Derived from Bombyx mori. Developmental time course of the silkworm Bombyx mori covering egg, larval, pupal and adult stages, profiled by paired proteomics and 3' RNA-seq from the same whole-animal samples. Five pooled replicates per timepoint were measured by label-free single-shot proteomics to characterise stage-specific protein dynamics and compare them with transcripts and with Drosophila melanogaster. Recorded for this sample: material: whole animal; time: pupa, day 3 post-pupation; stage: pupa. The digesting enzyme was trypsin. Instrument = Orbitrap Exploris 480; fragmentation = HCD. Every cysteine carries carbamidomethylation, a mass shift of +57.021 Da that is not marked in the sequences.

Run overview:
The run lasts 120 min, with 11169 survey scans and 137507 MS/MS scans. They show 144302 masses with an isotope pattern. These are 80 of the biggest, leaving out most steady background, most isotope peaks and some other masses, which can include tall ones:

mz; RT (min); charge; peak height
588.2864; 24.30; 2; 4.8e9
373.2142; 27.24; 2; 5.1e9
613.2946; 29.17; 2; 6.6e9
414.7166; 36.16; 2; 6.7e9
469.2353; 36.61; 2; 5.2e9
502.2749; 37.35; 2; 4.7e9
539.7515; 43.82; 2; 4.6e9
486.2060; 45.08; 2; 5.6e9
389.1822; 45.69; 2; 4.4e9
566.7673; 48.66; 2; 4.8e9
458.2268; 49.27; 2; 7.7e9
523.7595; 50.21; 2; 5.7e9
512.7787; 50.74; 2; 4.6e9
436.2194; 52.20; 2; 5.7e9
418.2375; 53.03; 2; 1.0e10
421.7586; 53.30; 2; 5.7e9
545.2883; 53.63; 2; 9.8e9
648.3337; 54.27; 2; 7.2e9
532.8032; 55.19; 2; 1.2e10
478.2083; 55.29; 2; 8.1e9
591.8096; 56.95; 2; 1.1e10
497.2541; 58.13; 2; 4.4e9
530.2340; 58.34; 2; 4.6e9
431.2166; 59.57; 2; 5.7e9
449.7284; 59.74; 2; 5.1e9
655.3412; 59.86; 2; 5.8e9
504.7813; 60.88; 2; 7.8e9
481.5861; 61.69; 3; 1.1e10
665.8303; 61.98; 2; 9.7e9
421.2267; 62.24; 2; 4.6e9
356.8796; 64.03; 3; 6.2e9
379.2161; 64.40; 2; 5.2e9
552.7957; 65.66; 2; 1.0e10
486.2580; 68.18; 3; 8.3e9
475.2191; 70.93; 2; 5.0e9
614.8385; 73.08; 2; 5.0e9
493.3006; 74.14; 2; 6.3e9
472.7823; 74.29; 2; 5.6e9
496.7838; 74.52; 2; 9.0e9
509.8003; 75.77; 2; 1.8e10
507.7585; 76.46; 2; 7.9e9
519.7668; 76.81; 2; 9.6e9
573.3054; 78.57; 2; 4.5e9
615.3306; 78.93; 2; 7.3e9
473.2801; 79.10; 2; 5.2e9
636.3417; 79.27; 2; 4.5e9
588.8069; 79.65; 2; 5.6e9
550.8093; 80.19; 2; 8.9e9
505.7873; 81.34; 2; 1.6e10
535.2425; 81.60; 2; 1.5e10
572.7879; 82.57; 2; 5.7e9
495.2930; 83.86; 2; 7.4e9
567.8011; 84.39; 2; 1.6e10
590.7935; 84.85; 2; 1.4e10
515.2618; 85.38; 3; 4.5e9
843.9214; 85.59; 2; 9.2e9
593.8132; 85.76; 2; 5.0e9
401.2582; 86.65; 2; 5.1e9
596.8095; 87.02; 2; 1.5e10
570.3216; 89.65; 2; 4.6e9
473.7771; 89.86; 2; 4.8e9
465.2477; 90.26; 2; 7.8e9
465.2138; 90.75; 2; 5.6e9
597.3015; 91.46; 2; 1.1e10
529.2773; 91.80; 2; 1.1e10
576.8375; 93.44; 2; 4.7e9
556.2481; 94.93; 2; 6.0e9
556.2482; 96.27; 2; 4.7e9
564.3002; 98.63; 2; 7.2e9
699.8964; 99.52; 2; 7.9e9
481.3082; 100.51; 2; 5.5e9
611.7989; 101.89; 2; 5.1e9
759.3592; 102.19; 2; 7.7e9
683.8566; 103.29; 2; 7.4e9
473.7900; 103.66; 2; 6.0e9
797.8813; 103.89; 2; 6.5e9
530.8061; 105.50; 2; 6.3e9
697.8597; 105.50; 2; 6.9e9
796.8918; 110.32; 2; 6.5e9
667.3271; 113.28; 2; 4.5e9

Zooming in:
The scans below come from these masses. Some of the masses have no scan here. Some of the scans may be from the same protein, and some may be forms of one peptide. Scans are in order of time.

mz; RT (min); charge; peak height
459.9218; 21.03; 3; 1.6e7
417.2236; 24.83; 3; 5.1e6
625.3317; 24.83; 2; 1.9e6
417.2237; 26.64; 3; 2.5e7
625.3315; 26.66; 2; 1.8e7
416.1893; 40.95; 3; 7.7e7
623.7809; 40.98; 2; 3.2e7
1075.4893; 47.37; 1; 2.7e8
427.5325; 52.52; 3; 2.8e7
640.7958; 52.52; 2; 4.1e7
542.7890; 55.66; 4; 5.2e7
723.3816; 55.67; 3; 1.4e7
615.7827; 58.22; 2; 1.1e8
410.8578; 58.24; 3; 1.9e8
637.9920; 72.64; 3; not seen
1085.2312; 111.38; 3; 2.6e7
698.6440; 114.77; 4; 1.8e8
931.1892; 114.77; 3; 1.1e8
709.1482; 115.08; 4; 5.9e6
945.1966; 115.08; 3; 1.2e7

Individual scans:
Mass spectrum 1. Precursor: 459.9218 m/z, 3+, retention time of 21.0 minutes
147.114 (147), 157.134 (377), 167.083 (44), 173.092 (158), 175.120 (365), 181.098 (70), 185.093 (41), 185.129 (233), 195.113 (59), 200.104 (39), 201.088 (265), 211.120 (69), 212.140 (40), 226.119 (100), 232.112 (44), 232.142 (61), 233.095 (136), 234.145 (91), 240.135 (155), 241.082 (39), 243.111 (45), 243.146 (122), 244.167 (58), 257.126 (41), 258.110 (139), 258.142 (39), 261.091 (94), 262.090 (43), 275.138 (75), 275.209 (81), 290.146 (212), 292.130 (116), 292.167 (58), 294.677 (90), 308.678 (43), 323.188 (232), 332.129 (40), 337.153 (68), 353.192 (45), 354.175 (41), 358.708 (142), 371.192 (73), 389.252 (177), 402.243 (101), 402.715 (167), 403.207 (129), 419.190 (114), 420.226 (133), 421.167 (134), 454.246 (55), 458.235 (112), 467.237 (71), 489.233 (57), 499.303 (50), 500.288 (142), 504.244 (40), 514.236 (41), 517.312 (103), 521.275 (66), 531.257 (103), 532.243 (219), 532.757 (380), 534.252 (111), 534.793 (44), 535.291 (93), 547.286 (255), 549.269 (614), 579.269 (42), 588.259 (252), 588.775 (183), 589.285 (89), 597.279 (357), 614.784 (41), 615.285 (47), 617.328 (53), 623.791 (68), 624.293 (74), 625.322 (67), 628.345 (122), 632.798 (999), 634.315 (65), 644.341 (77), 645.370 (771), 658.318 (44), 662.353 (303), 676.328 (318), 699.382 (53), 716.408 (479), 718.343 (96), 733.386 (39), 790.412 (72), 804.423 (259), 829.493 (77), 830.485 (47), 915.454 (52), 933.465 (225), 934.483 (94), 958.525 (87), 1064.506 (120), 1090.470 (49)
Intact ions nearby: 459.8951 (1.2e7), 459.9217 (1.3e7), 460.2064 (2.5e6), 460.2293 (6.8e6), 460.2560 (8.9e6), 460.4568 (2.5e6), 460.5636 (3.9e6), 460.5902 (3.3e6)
Possible sequences:
  KYQELAGAQNKK, probability 0.99
Fragment assignments: 147.114 (y1), 275.209 (y2), 389.252 (y3), 517.312 (y4), 294.677 (y5(2+)), 645.370 (y6), 323.188 (y6(2+)), 716.408 (y7), 358.708 (y7(2+)), 829.493 (y8), 292.167 (b2), 420.226 (b3), 549.269 (b4), 275.138 (b4(2+)), 662.353 (b5), 733.386 (b6), 790.412 (b7), 499.303 (y4-18), 500.288 (y4-17), 628.345 (y6-17), 699.382 (y7-17), 534.793 (y10-18(2+)), 535.291 (y10-17(2+)), 531.257 (b4-18), 532.243 (b4-17), 644.341 (b5-18), 521.275 (a4), 454.246 (precursor-17(3+)), 200.104 (internal AGA), 257.126 (internal GAQ), 371.192 (internal QEL)
Probable co-eluting peptide: IAEMEKEKEDR (3+), giving 175.120 (y1), 185.129 (b2), 290.146 (y2), 419.190 (y3), 547.286 (y4), 676.328 (y5), 804.423 (y6), 933.465 (y7), 1064.506 (y8)

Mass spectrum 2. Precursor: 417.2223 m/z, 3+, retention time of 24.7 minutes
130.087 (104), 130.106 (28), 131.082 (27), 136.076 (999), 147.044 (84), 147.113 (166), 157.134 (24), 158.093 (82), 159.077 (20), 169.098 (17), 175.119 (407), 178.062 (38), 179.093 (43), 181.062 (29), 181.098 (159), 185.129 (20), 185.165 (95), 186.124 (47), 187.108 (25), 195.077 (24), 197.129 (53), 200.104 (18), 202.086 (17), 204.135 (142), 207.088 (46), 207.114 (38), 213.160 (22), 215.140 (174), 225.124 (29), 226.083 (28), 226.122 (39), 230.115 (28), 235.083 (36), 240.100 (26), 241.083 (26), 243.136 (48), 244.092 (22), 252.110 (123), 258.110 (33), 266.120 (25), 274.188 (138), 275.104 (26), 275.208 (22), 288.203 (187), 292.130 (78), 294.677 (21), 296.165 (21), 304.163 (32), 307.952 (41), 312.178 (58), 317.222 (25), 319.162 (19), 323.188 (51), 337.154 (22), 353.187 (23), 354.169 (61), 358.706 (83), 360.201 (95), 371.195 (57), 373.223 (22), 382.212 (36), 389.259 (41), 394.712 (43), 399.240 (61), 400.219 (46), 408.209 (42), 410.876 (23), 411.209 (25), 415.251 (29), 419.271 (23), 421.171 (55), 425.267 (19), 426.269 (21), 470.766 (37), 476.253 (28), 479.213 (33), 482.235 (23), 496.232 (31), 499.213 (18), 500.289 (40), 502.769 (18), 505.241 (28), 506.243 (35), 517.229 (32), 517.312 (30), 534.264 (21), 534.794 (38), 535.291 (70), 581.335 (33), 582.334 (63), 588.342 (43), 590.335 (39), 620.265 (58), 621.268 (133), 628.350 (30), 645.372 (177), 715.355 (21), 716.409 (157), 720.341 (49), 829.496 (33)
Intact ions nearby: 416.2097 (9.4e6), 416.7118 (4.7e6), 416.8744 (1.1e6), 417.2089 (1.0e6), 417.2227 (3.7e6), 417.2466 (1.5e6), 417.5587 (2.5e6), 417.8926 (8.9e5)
Compared with scan 1, this peptide measures about 128.10 Da lighter. Shared peaks include scan 1's y2, y4, y5(2+), y6, y6(2+), y7, y7(2+) and y8. Shifted by that mass: that scan's b3 to 292.130 (b2 here), b4 to 421.171 (b3 here), b5 to 534.264 (b4 here).
Possible sequences:
  YQELAGAQNKK, probability 0.99
Fragment assignments: 147.113 (y1), 275.208 (y2), 517.312 (y4), 588.342 (y5), 294.677 (y5(2+)), 645.372 (y6), 323.188 (y6(2+)), 716.409 (y7), 358.706 (y7(2+)), 829.496 (y8), 415.251 (y8(2+)), 292.130 (b2), 421.171 (b3), 534.264 (b4), 130.087 (y1-17), 500.289 (y4-17), 628.350 (y6-17), 470.766 (y9-18(2+)), 534.794 (y10-18(2+)), 535.291 (y10-17(2+)), 275.104 (b2-17), 517.229 (b4-17), 715.355 (b7-18), 200.104 (internal AGA), 371.195 (internal QEL), 136.076 (immonium Y)

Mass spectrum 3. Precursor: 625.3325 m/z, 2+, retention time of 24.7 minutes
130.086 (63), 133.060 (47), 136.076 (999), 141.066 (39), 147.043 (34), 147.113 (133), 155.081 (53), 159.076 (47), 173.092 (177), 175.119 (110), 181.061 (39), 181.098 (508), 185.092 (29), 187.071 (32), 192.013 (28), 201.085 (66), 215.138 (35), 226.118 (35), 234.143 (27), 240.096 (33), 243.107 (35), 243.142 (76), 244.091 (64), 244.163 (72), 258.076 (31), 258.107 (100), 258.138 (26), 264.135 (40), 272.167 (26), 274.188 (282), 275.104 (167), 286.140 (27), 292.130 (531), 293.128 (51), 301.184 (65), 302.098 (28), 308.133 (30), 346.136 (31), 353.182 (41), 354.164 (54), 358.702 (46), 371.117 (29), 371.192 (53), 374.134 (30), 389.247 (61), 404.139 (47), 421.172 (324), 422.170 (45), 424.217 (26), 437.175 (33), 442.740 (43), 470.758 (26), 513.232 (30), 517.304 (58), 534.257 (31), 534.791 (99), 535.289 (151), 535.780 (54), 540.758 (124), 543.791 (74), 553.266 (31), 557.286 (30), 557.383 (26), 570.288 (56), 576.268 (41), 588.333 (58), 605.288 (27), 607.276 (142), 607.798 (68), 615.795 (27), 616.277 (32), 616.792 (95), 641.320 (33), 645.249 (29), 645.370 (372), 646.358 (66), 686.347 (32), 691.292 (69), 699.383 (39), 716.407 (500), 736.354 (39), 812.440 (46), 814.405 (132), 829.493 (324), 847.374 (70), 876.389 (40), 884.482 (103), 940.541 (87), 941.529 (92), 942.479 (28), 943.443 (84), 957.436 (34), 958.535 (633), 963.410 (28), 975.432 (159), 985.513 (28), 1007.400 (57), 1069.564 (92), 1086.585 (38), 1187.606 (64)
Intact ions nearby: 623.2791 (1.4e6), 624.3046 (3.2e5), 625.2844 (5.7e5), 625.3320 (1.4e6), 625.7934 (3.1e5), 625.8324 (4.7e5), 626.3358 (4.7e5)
Same neutral mass as scan 2, in a different charge state and at about the same time. Recurring here: that scan's b3, b4, y1, y4, y6, y7, y7(2+) and y8.
Possible sequences:
  YQELAGAQNKK, probability 0.99
Fragment assignments: 147.113 (y1), 389.247 (y3), 517.304 (y4), 645.370 (y6), 716.407 (y7), 358.702 (y7(2+)), 829.493 (y8), 958.535 (y9), 1086.585 (y10), 543.791 (y10(2+)), 292.130 (b2), 421.172 (b3), 534.257 (b4), 605.288 (b5), 130.086 (y1-17), 699.383 (y7-17), 470.758 (y9-18(2+)), 1069.564 (y10-17), 534.791 (y10-18(2+)), 535.289 (y10-17(2+)), 275.104 (b2-17), 404.139 (b3-17), 957.436 (b9-18), 264.135 (a2), 240.096 (internal QE-18), 243.107 (internal QN), 258.107 (internal QE), 353.182 (internal QEL-18), 371.192 (internal QEL), 136.076 (immonium Y)

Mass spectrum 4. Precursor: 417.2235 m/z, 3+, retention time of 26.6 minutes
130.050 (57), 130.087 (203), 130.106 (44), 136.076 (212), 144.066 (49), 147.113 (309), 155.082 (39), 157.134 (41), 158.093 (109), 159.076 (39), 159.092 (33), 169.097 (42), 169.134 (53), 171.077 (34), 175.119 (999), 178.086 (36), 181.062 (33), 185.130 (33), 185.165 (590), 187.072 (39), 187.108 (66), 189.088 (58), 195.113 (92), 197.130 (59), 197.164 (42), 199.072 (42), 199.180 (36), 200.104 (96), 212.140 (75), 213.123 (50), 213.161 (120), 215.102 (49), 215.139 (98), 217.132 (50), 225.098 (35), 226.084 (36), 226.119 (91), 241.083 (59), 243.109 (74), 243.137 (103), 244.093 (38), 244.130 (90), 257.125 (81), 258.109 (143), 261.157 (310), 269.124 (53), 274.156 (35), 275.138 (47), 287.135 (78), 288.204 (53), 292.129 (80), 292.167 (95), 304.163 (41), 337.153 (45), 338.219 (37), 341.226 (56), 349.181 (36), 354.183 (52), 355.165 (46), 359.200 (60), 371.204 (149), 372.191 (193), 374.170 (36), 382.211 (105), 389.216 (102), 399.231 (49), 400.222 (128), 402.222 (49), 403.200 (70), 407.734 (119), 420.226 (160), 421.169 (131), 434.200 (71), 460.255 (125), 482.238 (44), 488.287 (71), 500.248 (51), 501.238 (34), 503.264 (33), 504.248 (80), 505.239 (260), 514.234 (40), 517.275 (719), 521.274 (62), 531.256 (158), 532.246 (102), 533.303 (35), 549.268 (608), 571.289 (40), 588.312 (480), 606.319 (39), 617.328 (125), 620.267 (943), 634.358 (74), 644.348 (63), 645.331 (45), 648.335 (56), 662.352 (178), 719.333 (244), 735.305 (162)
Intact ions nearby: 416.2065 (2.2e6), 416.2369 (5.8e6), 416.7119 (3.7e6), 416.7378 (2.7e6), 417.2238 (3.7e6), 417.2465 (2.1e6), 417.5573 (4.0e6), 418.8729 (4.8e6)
Against scan 1, the neutral mass is about 128.09 Da lighter. The peaks in common include that scan's b2, b3, b4, b4(2+), b5 and y1. Moved by the same mass: scan 1's y3 to 261.157 (y2 here), y4 to 389.216 (y3 here), y6 to 517.275 (y5 here), y7 to 588.312 (y6 here).
Possible sequences:
  KYQELAGAQNK, probability 0.99
Fragment assignments: 147.113 (y1), 261.157 (y2), 389.216 (y3), 195.113 (y3(2+)), 460.255 (y4), 517.275 (y5), 588.312 (y6), 292.167 (b2), 420.226 (b3), 549.268 (b4), 275.138 (b4(2+)), 662.352 (b5), 130.087 (y1-17), 244.130 (y2-17), 371.204 (y3-18), 372.191 (y3-17), 500.248 (y5-17), 571.289 (y6-17), 274.156 (b2-18), 403.200 (b3-17), 531.256 (b4-18), 532.246 (b4-17), 644.348 (b5-18), 645.331 (b5-17), 521.274 (a4), 634.358 (a5), 200.104 (internal AGA), 257.125 (internal GAQ), 136.076 (immonium Y)
Probable co-eluting peptide: IVDASGDR (2+), giving 175.119 (y1), 213.161 (b2), 434.200 (y4), 505.239 (y5), 620.267 (y6), 719.333 (y7)

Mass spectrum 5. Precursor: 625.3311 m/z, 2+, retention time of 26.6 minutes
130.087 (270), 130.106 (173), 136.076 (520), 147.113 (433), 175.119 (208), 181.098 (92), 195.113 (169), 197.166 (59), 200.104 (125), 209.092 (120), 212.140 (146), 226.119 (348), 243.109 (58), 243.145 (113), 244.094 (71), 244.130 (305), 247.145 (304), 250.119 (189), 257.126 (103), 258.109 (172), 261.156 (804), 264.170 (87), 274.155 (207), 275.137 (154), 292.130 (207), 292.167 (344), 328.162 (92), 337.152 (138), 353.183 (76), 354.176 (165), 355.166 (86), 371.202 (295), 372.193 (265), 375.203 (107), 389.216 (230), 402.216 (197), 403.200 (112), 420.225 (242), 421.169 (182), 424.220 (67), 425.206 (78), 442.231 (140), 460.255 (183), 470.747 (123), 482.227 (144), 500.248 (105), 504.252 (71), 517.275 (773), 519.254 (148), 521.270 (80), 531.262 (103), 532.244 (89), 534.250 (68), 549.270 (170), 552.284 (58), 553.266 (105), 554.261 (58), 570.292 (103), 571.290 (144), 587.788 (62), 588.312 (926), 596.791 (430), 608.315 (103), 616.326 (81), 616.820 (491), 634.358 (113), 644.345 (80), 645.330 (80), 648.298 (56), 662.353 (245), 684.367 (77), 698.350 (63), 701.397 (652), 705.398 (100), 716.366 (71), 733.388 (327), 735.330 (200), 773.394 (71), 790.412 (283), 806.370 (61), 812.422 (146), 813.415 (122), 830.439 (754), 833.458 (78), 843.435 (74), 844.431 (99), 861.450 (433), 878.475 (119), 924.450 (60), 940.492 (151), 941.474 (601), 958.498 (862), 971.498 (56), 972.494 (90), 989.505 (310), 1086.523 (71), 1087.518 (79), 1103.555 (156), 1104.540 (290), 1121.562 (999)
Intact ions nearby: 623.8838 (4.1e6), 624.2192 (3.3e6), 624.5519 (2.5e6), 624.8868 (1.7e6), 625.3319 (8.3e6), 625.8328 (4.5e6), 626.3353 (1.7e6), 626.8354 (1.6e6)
The same neutral mass as scan 4, in a different charge state and at about the same time. Shared peaks include that scan's b4, b5, y1, y2, y3, y4, y5 and y6.
Possible sequences:
  KYQELAGAQNK, probability 0.99
Fragment assignments: 147.113 (y1), 261.156 (y2), 389.216 (y3), 460.255 (y4), 517.275 (y5), 588.312 (y6), 701.397 (y7), 830.439 (y8), 958.498 (y9), 1121.562 (y10), 292.167 (b2), 420.225 (b3), 549.270 (b4), 662.353 (b5), 733.388 (b6), 790.412 (b7), 861.450 (b8), 989.505 (b9), 1103.555 (b10), 552.284 (b10(2+)), 130.087 (y1-17), 243.145 (y2-18), 244.130 (y2-17), 372.193 (y3-17), 500.248 (y5-17), 571.290 (y6-17), 684.367 (y7-17), 812.422 (y8-18), 813.415 (y8-17), 940.492 (y9-18), 941.474 (y9-17), 470.747 (y9-18(2+)), 1104.540 (y10-17), 274.155 (b2-18), 275.137 (b2-17), 402.216 (b3-18), 403.200 (b3-17), 531.262 (b4-18), 532.244 (b4-17), 644.345 (b5-18), 645.330 (b5-17), 716.366 (b6-17), 843.435 (b8-18), 844.431 (b8-17), 971.498 (b9-18), 1086.523 (b10-17), 264.170 (a2), 521.270 (a4), 634.358 (a5), 705.398 (a6), 833.458 (a8), 616.326 (precursor-18(2+)), 616.820 (precursor-17(2+)), 200.104 (internal AQ), 243.109 (internal QN), 257.126 (internal GAQ), 258.109 (internal QE), 292.130 (internal YQ), 328.162 (internal AGAQ), 442.231 (internal QELA), 136.076 (immonium Y), 1087.518 (b10-17+i)

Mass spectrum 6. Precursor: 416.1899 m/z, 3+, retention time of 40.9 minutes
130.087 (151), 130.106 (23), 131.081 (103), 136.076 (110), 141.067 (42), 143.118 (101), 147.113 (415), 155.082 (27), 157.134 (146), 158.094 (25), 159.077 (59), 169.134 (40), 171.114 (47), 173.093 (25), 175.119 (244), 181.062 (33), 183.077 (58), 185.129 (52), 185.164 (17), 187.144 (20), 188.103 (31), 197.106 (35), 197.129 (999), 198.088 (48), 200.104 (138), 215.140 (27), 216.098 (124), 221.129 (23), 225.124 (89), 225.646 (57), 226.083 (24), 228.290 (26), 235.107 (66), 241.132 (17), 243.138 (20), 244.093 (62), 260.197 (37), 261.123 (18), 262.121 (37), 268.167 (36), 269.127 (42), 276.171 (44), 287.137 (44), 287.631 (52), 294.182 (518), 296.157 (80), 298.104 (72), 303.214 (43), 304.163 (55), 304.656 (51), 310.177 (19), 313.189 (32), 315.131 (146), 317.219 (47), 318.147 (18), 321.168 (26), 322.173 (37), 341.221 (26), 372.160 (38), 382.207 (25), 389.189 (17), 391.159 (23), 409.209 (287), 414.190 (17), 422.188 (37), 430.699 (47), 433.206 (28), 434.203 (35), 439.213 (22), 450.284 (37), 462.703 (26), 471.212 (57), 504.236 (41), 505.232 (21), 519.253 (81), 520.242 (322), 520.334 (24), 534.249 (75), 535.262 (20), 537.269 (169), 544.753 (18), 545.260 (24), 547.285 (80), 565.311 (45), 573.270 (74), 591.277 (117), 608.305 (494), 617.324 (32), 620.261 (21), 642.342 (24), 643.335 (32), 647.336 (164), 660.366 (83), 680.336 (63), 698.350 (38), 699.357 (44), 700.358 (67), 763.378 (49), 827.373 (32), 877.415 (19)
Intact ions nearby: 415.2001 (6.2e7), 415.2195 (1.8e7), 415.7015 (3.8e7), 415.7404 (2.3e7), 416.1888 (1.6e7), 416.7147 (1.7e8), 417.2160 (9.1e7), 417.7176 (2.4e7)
Possible sequences:
  GTFNM(+15.99)DDFKR, probability 0.90
Fragment assignments: 175.119 (y1), 303.214 (y2), 450.284 (y3), 225.646 (y3(2+)), 565.311 (y4), 680.336 (y5), 827.373 (y6), 414.190 (y6(2+)), 471.212 (y7(2+)), 159.077 (b2), 158.094 (y1-17), 763.378 (y6-64), 877.415 (y7-64), 439.213 (y7-64(2+)), 462.703 (y7-17(2+)), 141.067 (b2-18), 131.081 (a2)

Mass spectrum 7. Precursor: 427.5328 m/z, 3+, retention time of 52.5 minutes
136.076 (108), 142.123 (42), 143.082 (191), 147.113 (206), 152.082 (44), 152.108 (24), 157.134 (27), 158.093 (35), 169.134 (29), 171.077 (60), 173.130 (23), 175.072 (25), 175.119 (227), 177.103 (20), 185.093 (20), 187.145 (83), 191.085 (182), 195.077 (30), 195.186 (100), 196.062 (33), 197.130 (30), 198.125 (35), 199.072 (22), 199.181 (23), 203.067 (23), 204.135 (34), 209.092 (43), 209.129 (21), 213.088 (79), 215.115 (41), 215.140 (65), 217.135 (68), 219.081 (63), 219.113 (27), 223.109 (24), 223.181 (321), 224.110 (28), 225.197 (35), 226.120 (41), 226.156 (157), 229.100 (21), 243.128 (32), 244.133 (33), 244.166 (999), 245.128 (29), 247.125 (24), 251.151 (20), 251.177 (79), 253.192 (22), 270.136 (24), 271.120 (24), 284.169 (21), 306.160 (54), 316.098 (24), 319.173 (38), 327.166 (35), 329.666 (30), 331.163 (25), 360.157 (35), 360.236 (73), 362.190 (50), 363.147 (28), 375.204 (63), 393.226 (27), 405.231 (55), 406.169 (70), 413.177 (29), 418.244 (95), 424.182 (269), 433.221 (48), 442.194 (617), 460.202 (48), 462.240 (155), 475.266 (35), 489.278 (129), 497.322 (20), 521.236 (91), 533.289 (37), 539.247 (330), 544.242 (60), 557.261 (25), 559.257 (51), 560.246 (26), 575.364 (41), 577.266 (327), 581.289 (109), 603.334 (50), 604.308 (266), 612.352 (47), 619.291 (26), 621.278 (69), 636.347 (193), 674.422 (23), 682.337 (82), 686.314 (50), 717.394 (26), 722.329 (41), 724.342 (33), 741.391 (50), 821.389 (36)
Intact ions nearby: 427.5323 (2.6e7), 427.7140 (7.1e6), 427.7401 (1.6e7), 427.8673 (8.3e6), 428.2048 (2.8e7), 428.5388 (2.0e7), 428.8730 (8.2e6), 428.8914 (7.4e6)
Possible sequences:
  ESKDPFDSMPK, probability 0.99
Fragment assignments: 147.113 (y1), 244.166 (y2), 375.204 (y3), 462.240 (y4), 577.266 (y5), 724.342 (y6), 821.389 (y7), 460.202 (b4), 557.261 (b5), 226.156 (y2-18), 223.109 (y4-17(2+)), 559.257 (y5-18), 560.246 (y5-17), 199.072 (b2-18), 327.166 (b3-18), 442.194 (b4-18), 539.247 (b5-18), 686.314 (b6-18), 331.163 (internal SKD), 360.157 (internal DPF)

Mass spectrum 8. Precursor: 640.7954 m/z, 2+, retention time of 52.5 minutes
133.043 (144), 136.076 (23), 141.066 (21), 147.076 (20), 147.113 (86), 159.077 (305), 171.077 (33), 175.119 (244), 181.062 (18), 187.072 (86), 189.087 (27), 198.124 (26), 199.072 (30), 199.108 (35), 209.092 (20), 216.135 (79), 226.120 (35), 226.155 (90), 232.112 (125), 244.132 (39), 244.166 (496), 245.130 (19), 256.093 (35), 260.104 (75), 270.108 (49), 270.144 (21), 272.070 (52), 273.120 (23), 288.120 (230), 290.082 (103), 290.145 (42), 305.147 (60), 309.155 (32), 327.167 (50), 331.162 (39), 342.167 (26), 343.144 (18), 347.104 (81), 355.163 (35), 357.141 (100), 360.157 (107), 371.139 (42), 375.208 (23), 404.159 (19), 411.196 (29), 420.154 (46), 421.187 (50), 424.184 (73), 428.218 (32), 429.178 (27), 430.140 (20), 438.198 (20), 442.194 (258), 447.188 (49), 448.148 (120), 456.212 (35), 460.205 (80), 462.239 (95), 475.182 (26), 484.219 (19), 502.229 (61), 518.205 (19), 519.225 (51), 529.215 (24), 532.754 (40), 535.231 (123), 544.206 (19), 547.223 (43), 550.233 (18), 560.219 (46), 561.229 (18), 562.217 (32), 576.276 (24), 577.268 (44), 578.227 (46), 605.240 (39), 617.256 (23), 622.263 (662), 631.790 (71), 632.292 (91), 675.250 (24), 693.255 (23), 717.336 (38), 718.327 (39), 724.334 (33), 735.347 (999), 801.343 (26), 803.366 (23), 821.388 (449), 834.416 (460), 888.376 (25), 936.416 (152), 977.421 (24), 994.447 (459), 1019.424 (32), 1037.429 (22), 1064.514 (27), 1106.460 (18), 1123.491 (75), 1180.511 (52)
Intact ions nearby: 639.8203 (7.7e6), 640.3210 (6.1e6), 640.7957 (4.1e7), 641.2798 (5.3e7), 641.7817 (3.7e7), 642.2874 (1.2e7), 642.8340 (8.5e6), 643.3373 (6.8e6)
The same neutral mass as scan 7, in a different charge state and at about the same time. Shared peaks include that scan's b4, y1, y2, y3, y4, y5, y6 and y7.
Possible sequences:
  ESKDPFDSMPK, probability 0.99
Fragment assignments: 147.113 (y1), 244.166 (y2), 375.208 (y3), 462.239 (y4), 577.268 (y5), 724.334 (y6), 821.388 (y7), 411.196 (y7(2+)), 936.416 (y8), 1064.514 (y9), 532.754 (y9(2+)), 576.276 (y10(2+)), 460.205 (b4), 1037.429 (b9), 226.155 (y2-18), 199.072 (b2-18), 327.167 (b3-18), 442.194 (b4-18), 801.343 (b7-18), 888.376 (b8-18), 1019.424 (b9-18), 189.087 (a2), 631.790 (precursor-18(2+)), 331.162 (internal SKD), 360.157 (internal DPF), 428.218 (internal SKDP), 447.188 (internal PFDS), 475.182 (internal DPFD), 578.227 (internal PFDSM), 632.292 (precursor-18(2+)+i)

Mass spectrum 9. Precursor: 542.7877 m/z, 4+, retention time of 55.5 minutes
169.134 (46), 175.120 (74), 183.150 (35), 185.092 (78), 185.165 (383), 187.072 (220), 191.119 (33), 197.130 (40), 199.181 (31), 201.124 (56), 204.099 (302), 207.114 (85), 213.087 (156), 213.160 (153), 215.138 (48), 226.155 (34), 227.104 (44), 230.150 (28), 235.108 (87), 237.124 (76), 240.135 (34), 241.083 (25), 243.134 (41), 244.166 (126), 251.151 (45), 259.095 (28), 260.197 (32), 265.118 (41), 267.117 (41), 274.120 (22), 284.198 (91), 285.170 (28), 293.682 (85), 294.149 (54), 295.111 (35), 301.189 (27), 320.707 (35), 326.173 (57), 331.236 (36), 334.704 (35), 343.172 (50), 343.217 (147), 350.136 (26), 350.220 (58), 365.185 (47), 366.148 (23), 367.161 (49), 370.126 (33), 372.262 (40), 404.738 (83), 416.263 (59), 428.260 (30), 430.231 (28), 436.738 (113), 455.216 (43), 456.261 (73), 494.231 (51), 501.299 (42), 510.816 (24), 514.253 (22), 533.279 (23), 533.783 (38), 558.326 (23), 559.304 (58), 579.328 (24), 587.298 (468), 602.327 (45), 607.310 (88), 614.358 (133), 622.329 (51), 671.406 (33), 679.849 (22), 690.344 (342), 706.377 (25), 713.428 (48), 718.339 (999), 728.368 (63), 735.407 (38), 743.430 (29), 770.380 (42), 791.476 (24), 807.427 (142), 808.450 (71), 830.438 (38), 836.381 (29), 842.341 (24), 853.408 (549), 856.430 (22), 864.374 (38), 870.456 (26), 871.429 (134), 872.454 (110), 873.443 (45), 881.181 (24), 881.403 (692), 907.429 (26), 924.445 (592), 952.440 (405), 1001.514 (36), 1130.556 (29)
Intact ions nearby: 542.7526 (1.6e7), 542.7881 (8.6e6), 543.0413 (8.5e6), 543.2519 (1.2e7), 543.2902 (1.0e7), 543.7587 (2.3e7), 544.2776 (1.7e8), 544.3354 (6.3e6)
Possible sequences:
  KKEEVVPDLEEEELEKPK, probability 0.90
Fragment assignments: 244.166 (y2), 372.262 (y3), 501.299 (y4), 251.151 (y4(2+)), 743.430 (y6), 436.738 (y7(2+)), 1001.514 (y8), 1130.556 (y9), 622.329 (y10(2+)), 679.849 (y11(2+)), 728.368 (y12(2+)), 614.358 (b5), 713.428 (b6), 226.155 (y2-18)

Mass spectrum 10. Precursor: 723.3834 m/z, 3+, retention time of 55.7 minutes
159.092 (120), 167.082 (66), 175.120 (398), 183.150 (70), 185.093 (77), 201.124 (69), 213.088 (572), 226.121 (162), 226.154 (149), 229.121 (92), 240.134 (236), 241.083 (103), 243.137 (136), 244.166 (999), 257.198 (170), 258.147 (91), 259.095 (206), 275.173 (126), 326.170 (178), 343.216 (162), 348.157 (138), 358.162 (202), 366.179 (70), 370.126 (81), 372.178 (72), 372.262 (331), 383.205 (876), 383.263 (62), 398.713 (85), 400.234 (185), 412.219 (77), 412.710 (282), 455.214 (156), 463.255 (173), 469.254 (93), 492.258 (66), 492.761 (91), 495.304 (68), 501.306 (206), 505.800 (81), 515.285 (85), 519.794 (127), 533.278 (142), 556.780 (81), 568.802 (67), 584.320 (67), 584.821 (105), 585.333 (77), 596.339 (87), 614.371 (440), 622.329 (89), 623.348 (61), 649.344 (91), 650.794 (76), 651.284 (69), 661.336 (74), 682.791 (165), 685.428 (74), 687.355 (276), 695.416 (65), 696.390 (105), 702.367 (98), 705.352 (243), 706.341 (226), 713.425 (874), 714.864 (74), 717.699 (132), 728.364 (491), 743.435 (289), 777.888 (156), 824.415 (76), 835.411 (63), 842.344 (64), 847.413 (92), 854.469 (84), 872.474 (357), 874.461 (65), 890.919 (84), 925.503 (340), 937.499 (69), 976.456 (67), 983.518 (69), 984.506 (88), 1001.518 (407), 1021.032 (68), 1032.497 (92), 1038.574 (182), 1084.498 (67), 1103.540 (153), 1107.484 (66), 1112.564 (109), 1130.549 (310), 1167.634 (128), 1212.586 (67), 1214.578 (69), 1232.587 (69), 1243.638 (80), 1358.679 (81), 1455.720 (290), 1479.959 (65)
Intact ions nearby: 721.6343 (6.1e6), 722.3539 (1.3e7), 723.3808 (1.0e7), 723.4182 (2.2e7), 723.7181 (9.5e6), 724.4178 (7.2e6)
Same neutral mass as scan 9, at another charge and at about the same time. The peaks in common include scan 9's y2, y3, y4, y6, y8, y9, y10(2+) and y12(2+).
Possible sequences:
  KKEEVVPDLEEEELEKPK, probability 0.99
Fragment assignments: 244.166 (y2), 372.262 (y3), 501.306 (y4), 743.435 (y6), 872.474 (y7), 1001.518 (y8), 1130.549 (y9), 1243.638 (y10), 622.329 (y10(2+)), 1358.679 (y11), 1455.720 (y12), 728.364 (y12(2+)), 257.198 (b2), 515.285 (b4), 258.147 (b4(2+)), 713.425 (b6), 925.503 (b8), 463.255 (b8(2+)), 1038.574 (b9), 519.794 (b9(2+)), 1167.634 (b10), 584.320 (b10(2+)), 777.888 (b13(2+)), 854.469 (y7-18), 983.518 (y8-18), 984.506 (y8-17), 492.258 (y8-18(2+)), 1112.564 (y9-18), 556.780 (y9-18(2+)), 596.339 (b5-18), 695.416 (b6-18), 696.390 (b6-17), 685.428 (a6), 717.699 (precursor-17(3+)), 185.093 (internal PD-28), 201.124 (internal EV-28), 213.088 (internal PD), 229.121 (internal EV), 241.083 (internal EE-18), 243.137 (internal LE), 259.095 (internal EE), 326.170 (internal PDL), 358.162 (internal EEV), 372.178 (internal LEE), 455.214 (internal PDLE)

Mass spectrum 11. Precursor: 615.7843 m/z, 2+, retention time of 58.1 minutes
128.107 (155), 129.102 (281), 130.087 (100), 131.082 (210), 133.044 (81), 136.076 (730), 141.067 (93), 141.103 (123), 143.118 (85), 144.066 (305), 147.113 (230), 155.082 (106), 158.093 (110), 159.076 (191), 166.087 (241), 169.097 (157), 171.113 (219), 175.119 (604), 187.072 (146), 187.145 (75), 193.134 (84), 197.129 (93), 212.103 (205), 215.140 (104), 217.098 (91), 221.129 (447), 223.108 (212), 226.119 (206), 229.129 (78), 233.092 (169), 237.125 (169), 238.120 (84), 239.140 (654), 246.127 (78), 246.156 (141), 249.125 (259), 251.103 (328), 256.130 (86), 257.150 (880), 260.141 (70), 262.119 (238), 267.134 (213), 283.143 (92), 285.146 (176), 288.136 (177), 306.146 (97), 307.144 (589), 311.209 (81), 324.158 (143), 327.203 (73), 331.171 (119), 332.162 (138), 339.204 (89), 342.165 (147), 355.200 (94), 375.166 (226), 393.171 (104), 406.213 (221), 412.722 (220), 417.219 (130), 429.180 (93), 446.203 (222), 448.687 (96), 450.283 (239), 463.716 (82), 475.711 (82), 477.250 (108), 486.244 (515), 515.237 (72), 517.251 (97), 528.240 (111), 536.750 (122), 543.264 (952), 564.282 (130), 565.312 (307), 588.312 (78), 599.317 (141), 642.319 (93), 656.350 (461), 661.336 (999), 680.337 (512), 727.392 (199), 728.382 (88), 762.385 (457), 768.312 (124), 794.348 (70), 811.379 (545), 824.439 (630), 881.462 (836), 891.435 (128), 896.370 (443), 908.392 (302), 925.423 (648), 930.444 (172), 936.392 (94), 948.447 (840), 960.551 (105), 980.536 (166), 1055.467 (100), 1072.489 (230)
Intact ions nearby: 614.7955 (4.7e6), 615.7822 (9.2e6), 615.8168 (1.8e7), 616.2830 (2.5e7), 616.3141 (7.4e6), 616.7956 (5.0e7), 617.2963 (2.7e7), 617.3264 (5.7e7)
Relative to scan 6, the neutral mass is about 15.99 Da lighter. Shared peaks include scan 6's b2, y1, y3, y4 and y5. Shifted by that mass: scan 6's y6 to 811.379.
Possible sequences:
  GTFNMDDFKR, probability 0.99
Fragment assignments: 175.119 (y1), 450.283 (y3), 565.312 (y4), 680.337 (y5), 811.379 (y6), 925.423 (y7), 1072.489 (y8), 536.750 (y8(2+)), 159.076 (b2), 306.146 (b3), 158.093 (y1-17), 332.162 (y5-17(2+)), 794.348 (y6-17), 908.392 (y7-17), 1055.467 (y8-17), 528.240 (y8-17(2+)), 141.067 (b2-18), 288.136 (b3-18), 131.082 (a2)

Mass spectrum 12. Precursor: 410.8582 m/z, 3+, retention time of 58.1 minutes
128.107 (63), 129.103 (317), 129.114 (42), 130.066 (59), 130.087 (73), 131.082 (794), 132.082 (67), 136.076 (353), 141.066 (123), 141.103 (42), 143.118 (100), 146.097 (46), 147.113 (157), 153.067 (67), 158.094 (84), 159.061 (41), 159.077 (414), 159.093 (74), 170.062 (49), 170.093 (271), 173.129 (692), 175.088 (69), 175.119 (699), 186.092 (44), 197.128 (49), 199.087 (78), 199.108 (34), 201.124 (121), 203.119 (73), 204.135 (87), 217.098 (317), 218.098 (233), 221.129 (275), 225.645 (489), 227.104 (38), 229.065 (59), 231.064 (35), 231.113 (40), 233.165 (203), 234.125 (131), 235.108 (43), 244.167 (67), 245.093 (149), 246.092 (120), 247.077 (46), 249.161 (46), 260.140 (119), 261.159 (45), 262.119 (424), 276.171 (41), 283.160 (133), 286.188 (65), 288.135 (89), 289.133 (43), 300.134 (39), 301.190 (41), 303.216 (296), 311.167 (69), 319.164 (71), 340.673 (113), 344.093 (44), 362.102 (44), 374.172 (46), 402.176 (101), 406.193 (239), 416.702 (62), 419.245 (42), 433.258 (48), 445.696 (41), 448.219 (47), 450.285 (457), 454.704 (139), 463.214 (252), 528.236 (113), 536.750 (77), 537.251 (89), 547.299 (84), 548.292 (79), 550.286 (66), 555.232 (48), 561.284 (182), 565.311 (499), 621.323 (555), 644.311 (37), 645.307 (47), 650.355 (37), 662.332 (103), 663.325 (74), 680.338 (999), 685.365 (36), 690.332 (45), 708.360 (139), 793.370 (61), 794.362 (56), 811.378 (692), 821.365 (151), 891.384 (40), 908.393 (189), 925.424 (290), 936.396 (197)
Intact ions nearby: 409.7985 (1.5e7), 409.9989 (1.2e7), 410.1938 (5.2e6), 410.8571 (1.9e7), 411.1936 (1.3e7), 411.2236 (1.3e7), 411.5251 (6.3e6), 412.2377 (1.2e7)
Same neutral mass as scan 11, at another charge and at about the same time. Shared peaks include that scan's b2, y1, y3, y4, y5, y6, y7 and y8(2+).
Possible sequences:
  GTFNMDDFKR, probability 0.99
Fragment assignments: 175.119 (y1), 303.216 (y2), 450.285 (y3), 225.645 (y3(2+)), 565.311 (y4), 283.160 (y4(2+)), 680.338 (y5), 340.673 (y5(2+)), 811.378 (y6), 406.193 (y6(2+)), 925.424 (y7), 463.214 (y7(2+)), 536.750 (y8(2+)), 159.077 (b2), 158.094 (y1-17), 286.188 (y2-17), 433.258 (y3-17), 547.299 (y4-18), 662.332 (y5-18), 793.370 (y6-18), 908.393 (y7-17), 454.704 (y7-17(2+)), 528.236 (y8-17(2+)), 141.066 (b2-18), 288.135 (b3-18), 402.176 (b4-18), 131.082 (a2), 218.098 (internal NM-28), 231.064 (internal DD), 234.125 (internal FN-28), 246.092 (internal NM), 247.077 (internal MD), 262.119 (internal FN), 276.171 (internal FK), 362.102 (internal MDD), 129.114 (immonium R), 537.251 (y8(2+)+i)

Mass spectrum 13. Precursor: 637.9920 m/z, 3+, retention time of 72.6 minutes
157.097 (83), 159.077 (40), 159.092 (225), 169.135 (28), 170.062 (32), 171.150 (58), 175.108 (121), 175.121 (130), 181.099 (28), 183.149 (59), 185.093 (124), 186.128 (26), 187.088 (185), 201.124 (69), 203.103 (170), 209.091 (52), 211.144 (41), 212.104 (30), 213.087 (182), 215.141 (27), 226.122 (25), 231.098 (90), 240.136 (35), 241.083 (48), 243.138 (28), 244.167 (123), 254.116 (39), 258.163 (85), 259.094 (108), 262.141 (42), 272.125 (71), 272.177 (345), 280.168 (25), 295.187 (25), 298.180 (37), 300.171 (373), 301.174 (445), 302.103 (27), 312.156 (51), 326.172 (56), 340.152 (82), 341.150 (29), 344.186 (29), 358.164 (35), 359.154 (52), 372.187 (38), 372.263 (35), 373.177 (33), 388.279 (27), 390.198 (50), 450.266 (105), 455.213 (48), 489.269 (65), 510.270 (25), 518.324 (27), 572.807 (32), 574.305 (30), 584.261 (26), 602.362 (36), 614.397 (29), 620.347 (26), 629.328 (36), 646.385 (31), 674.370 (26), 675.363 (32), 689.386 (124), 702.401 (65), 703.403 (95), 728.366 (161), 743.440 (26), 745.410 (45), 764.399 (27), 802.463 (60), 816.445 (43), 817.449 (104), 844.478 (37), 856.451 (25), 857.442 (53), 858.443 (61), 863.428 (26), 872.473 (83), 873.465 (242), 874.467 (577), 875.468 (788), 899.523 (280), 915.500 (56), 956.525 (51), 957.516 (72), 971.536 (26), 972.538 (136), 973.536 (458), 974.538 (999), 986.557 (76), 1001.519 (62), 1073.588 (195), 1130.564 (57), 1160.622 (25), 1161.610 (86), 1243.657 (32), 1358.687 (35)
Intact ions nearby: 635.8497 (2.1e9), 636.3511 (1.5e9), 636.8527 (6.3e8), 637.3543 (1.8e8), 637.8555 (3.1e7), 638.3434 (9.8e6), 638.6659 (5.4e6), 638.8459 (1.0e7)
Against scan 9, this peptide measures about 256.17 Da lighter. The peaks in common include that scan's y2, y3, y6, y8, y9 and y12(2+).
Possible sequences:
  EEVVPDLEEEELEKPK, probability 0.90
Fragment assignments: 244.167 (y2), 372.263 (y3), 614.397 (y5), 743.440 (y6), 872.473 (y7), 1001.519 (y8), 1130.564 (y9), 1243.657 (y10), 1358.687 (y11), 728.366 (y12(2+)), 259.094 (b2), 358.164 (b3), 241.083 (b2-18), 340.152 (b3-18), 764.399 (b7-18), 231.098 (a2)
Probable co-eluting peptide: TTSSPLSLVQDK (2+), giving 203.103 (b2), 262.141 (y2), 390.198 (y3), 489.269 (y4), 689.386 (y6), 899.523 (y8), 986.557 (y9), 1073.588 (y10)

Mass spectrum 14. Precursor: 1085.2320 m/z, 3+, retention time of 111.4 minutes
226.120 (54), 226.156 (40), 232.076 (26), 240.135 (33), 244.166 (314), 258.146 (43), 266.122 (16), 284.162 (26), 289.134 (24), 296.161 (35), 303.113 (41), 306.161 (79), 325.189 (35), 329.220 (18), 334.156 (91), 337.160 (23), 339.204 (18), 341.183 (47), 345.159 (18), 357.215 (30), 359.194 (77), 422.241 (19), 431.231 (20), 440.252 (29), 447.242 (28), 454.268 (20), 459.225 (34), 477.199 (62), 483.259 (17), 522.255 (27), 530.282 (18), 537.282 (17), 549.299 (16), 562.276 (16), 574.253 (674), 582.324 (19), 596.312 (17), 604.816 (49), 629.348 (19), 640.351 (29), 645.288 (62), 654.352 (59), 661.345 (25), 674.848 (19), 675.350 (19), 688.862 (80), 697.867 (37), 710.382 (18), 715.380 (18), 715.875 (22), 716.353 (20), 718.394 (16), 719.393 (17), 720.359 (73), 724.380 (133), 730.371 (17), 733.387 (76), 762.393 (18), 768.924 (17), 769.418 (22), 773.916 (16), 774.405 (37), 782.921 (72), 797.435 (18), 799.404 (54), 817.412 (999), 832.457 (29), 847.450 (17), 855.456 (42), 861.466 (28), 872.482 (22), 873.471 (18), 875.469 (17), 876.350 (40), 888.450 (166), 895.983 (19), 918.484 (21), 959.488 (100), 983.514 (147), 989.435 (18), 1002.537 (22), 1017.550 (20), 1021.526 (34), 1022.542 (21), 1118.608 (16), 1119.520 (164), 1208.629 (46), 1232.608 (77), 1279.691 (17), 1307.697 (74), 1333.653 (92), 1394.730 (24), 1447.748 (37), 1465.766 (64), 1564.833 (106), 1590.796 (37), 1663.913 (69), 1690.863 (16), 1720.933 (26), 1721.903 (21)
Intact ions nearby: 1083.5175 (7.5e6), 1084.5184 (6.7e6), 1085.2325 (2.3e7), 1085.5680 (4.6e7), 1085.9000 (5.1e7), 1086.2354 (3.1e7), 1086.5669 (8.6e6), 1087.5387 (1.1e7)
Possible sequences:
  WFLTVAHQPQVSAVVGSLTLCAAPPTYDPK, probability 0.99
Fragment assignments: 244.166 (y2), 359.194 (y3), 522.255 (y4), 720.359 (y6), 817.412 (y7), 888.450 (y8), 959.488 (y9), 1119.520 (y10), 1232.608 (y11), 1333.653 (y12), 1590.796 (y15), 334.156 (b2), 447.242 (b3), 718.394 (b6), 855.456 (b7), 983.514 (b8), 1208.629 (b10), 604.816 (b10(2+)), 1307.697 (b11), 654.352 (b11(2+)), 1394.730 (b12), 697.867 (b12(2+)), 1465.766 (b13), 733.387 (b13(2+)), 1564.833 (b14), 782.921 (b14(2+)), 1663.913 (b15), 832.457 (b15(2+)), 1720.933 (b16), 226.156 (y2-18), 341.183 (y3-18), 799.404 (y7-18), 530.282 (b4-18), 629.348 (b5-18), 483.259 (b8-18(2+)), 688.862 (b12-18(2+)), 1447.748 (b13-18), 724.380 (b13-18(2+)), 773.916 (b14-18(2+)), 774.405 (b14-17(2+)), 1002.537 (b19-18(2+)), 306.161 (a2), 226.120 (internal QP), 232.076 (internal CA), 240.135 (internal AAP), 258.146 (internal VSA), 296.161 (internal PPT), 303.113 (internal CAA), 325.189 (internal PQV), 345.159 (internal LCA), 357.215 (internal VSAV), 459.225 (internal PPTY), 477.199 (internal PTYD), 574.253 (internal PPTYD), 582.324 (internal PQVSAV)

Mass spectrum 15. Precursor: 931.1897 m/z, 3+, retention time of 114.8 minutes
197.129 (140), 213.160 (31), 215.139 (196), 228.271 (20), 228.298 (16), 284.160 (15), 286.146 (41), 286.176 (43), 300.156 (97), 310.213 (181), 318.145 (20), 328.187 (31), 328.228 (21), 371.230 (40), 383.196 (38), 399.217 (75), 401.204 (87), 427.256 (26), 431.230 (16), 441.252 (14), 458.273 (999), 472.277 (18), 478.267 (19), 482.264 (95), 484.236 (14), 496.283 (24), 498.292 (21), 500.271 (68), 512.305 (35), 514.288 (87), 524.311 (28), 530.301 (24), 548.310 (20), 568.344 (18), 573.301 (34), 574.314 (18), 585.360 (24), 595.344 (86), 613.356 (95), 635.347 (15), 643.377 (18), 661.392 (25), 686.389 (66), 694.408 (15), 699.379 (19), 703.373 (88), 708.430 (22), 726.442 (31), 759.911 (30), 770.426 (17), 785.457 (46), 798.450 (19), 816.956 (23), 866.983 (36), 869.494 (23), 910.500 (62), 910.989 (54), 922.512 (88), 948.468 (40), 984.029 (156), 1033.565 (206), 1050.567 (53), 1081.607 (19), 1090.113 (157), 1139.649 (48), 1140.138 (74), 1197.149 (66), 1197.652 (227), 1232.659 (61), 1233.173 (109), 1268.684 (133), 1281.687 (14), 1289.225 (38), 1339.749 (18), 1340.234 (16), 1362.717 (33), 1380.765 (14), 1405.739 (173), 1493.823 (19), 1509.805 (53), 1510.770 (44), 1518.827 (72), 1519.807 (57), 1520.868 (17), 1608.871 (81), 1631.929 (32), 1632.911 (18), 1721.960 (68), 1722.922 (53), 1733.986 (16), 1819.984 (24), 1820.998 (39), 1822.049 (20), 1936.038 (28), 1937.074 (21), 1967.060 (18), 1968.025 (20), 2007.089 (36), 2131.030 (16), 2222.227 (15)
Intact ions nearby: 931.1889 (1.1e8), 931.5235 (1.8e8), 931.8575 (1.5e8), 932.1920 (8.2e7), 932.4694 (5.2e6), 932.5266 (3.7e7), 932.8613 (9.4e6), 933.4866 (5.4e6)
Possible sequences:
  ITLADVIVFSTLLHAFQHVLDPSVR, probability 0.99
Fragment assignments: 458.273 (y4), 573.301 (y5), 686.389 (y6), 785.457 (y7), 922.512 (y8), 1050.567 (y9), 1197.652 (y10), 1268.684 (y11), 1405.739 (y12), 703.373 (y12(2+)), 1518.827 (y13), 759.911 (y13(2+)), 1631.929 (y14), 866.983 (y15(2+)), 1819.984 (y16), 910.500 (y16(2+)), 1967.060 (y17), 984.029 (y17(2+)), 1033.565 (y18(2+)), 1090.113 (y19(2+)), 1139.649 (y20(2+)), 1197.149 (y21(2+)), 1232.659 (y22(2+)), 1289.225 (y23(2+)), 1339.749 (y24(2+)), 215.139 (b2), 328.228 (b3), 514.288 (b5), 613.356 (b6), 726.442 (b7), 2007.089 (b18), 441.252 (y4-17), 1081.607 (y19-17(2+)), 197.129 (b2-18), 310.213 (b3-18), 496.283 (b5-18), 595.344 (b6-18), 708.430 (b7-18), 585.360 (a6), 213.160 (internal VI), 284.160 (internal PSV), 286.176 (internal TLA), 300.156 (internal LAD), 328.187 (internal DVI), 401.204 (internal TLAD), 427.256 (internal DVIV), 484.236 (internal HAFQ), 1820.998 (y16+i)

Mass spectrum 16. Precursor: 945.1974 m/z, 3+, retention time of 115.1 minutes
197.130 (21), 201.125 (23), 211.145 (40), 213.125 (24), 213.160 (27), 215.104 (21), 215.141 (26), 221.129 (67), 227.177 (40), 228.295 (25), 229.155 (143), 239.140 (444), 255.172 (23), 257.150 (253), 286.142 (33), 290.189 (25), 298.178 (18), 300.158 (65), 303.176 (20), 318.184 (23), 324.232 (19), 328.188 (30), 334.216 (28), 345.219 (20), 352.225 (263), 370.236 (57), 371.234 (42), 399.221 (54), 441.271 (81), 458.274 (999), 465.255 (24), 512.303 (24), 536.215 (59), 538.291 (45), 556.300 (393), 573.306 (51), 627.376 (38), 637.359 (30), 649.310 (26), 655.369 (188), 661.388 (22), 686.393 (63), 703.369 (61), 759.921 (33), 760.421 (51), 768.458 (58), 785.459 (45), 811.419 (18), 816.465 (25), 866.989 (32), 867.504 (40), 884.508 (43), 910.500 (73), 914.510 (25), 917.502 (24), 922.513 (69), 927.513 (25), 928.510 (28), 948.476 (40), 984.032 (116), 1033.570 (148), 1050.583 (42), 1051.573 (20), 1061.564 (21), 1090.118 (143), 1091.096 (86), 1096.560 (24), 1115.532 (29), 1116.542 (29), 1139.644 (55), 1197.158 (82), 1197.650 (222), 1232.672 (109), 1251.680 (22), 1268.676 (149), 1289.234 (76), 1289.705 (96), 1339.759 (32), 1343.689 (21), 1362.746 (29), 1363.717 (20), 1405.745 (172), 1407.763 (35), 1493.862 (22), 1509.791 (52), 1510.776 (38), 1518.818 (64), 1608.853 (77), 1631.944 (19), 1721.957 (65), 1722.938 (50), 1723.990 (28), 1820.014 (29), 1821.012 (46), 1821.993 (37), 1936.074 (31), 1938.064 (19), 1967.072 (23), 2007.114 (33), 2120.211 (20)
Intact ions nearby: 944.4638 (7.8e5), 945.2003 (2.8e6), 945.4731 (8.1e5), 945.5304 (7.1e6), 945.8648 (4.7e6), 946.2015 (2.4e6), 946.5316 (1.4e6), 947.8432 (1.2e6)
Against scan 15, this peptide measures about 42.02 Da heavier. Shared peaks include that scan's y17(2+), y18(2+), y19(2+), y20(2+), y21(2+), y22(2+), y23(2+) and y24(2+). Shifted by that mass: scan 15's b5 to 556.300, b6 to 655.369, b7 to 768.458.
Possible sequences:
  (+42.01)-ITLADVIVFSTLLHAFQHVLDPSVR, probability 0.90
Fragment assignments: 458.274 (y4), 573.306 (y5), 686.393 (y6), 785.459 (y7), 922.513 (y8), 1050.583 (y9), 1197.650 (y10), 1268.676 (y11), 1405.745 (y12), 703.369 (y12(2+)), 1518.818 (y13), 759.921 (y13(2+)), 1631.944 (y14), 816.465 (y14(2+)), 866.989 (y15(2+)), 1820.014 (y16), 910.500 (y16(2+)), 1967.072 (y17), 984.032 (y17(2+)), 1033.570 (y18(2+)), 1090.118 (y19(2+)), 1139.644 (y20(2+)), 1197.158 (y21(2+)), 1232.672 (y22(2+)), 1289.234 (y23(2+)), 1339.759 (y24(2+)), 257.150 (b2), 370.236 (b3), 441.271 (b4), 556.300 (b5), 655.369 (b6), 768.458 (b7), 867.504 (b8), 221.129 (y4-17(2+)), 1251.680 (y11-17), 239.140 (b2-18), 352.225 (b3-18), 538.291 (b5-18), 637.359 (b6-18), 229.155 (a2), 627.376 (a6), 197.130 (internal TL-18), 213.160 (internal VI), 215.104 (internal DV), 215.141 (internal TL), 227.177 (internal LL), 286.142 (internal ADV), 300.158 (internal LAD), 328.188 (internal DVI), 760.421 (y13(2+)+i), 1821.012 (y16+i)

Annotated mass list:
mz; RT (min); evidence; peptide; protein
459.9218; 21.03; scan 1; KYQELAGAQNKK; Elongation factor 1-gamma (A0A8R2DL95)
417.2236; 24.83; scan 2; YQELAGAQNKK; Elongation factor 1-gamma (A0A8R2DL95)
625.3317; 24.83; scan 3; YQELAGAQNKK; Elongation factor 1-gamma (A0A8R2DL95)
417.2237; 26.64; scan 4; KYQELAGAQNK; Elongation factor 1-gamma (A0A8R2DL95)
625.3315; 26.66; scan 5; KYQELAGAQNK; Elongation factor 1-gamma (A0A8R2DL95)
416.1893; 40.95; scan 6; GTFNM(+15.99)DDFKR; Elongation factor 1-gamma (A0A8R2DL95)
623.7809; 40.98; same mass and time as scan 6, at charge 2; GTFNM(+15.99)DDFKR; Elongation factor 1-gamma (A0A8R2DL95)
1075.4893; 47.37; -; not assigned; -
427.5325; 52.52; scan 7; ESKDPFDSMPK; Elongation factor 1-gamma (A0A8R2DL95)
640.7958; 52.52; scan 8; ESKDPFDSMPK; Elongation factor 1-gamma (A0A8R2DL95)
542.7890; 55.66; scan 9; KKEEVVPDLEEEELEKPK; Elongation factor 1-gamma (A0A8R2DL95)
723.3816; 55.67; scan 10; KKEEVVPDLEEEELEKPK; Elongation factor 1-gamma (A0A8R2DL95)
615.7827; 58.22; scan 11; GTFNMDDFKR; Elongation factor 1-gamma (A0A8R2DL95)
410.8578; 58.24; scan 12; GTFNMDDFKR; Elongation factor 1-gamma (A0A8R2DL95)
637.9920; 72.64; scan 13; EEVVPDLEEEELEKPK; Elongation factor 1-gamma (A0A8R2DL95)
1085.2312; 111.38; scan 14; WFLTVAHQPQVSAVVGSLTLCAAPPTYDPK; Elongation factor 1-gamma (A0A8R2DL95)
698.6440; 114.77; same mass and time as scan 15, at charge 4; ITLADVIVFSTLLHAFQHVLDPSVR; Elongation factor 1-gamma (A0A8R2DL95)
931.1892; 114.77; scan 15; ITLADVIVFSTLLHAFQHVLDPSVR; Elongation factor 1-gamma (A0A8R2DL95)
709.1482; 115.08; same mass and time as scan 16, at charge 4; (+42.01)-ITLADVIVFSTLLHAFQHVLDPSVR; Elongation factor 1-gamma (A0A8R2DL95)
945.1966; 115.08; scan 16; (+42.01)-ITLADVIVFSTLLHAFQHVLDPSVR; Elongation factor 1-gamma (A0A8R2DL95)

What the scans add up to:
- Scans 1, 2, 3, 4, 5, 6, 7, 8, 9, 10, 11, 12, 13, 14, 15 and 16: 9 peptides of Elongation factor 1-gamma (692391, A0A8R2DL95). These scans cover residues 200-224, 233-274 and 290-328 of its 468 residues.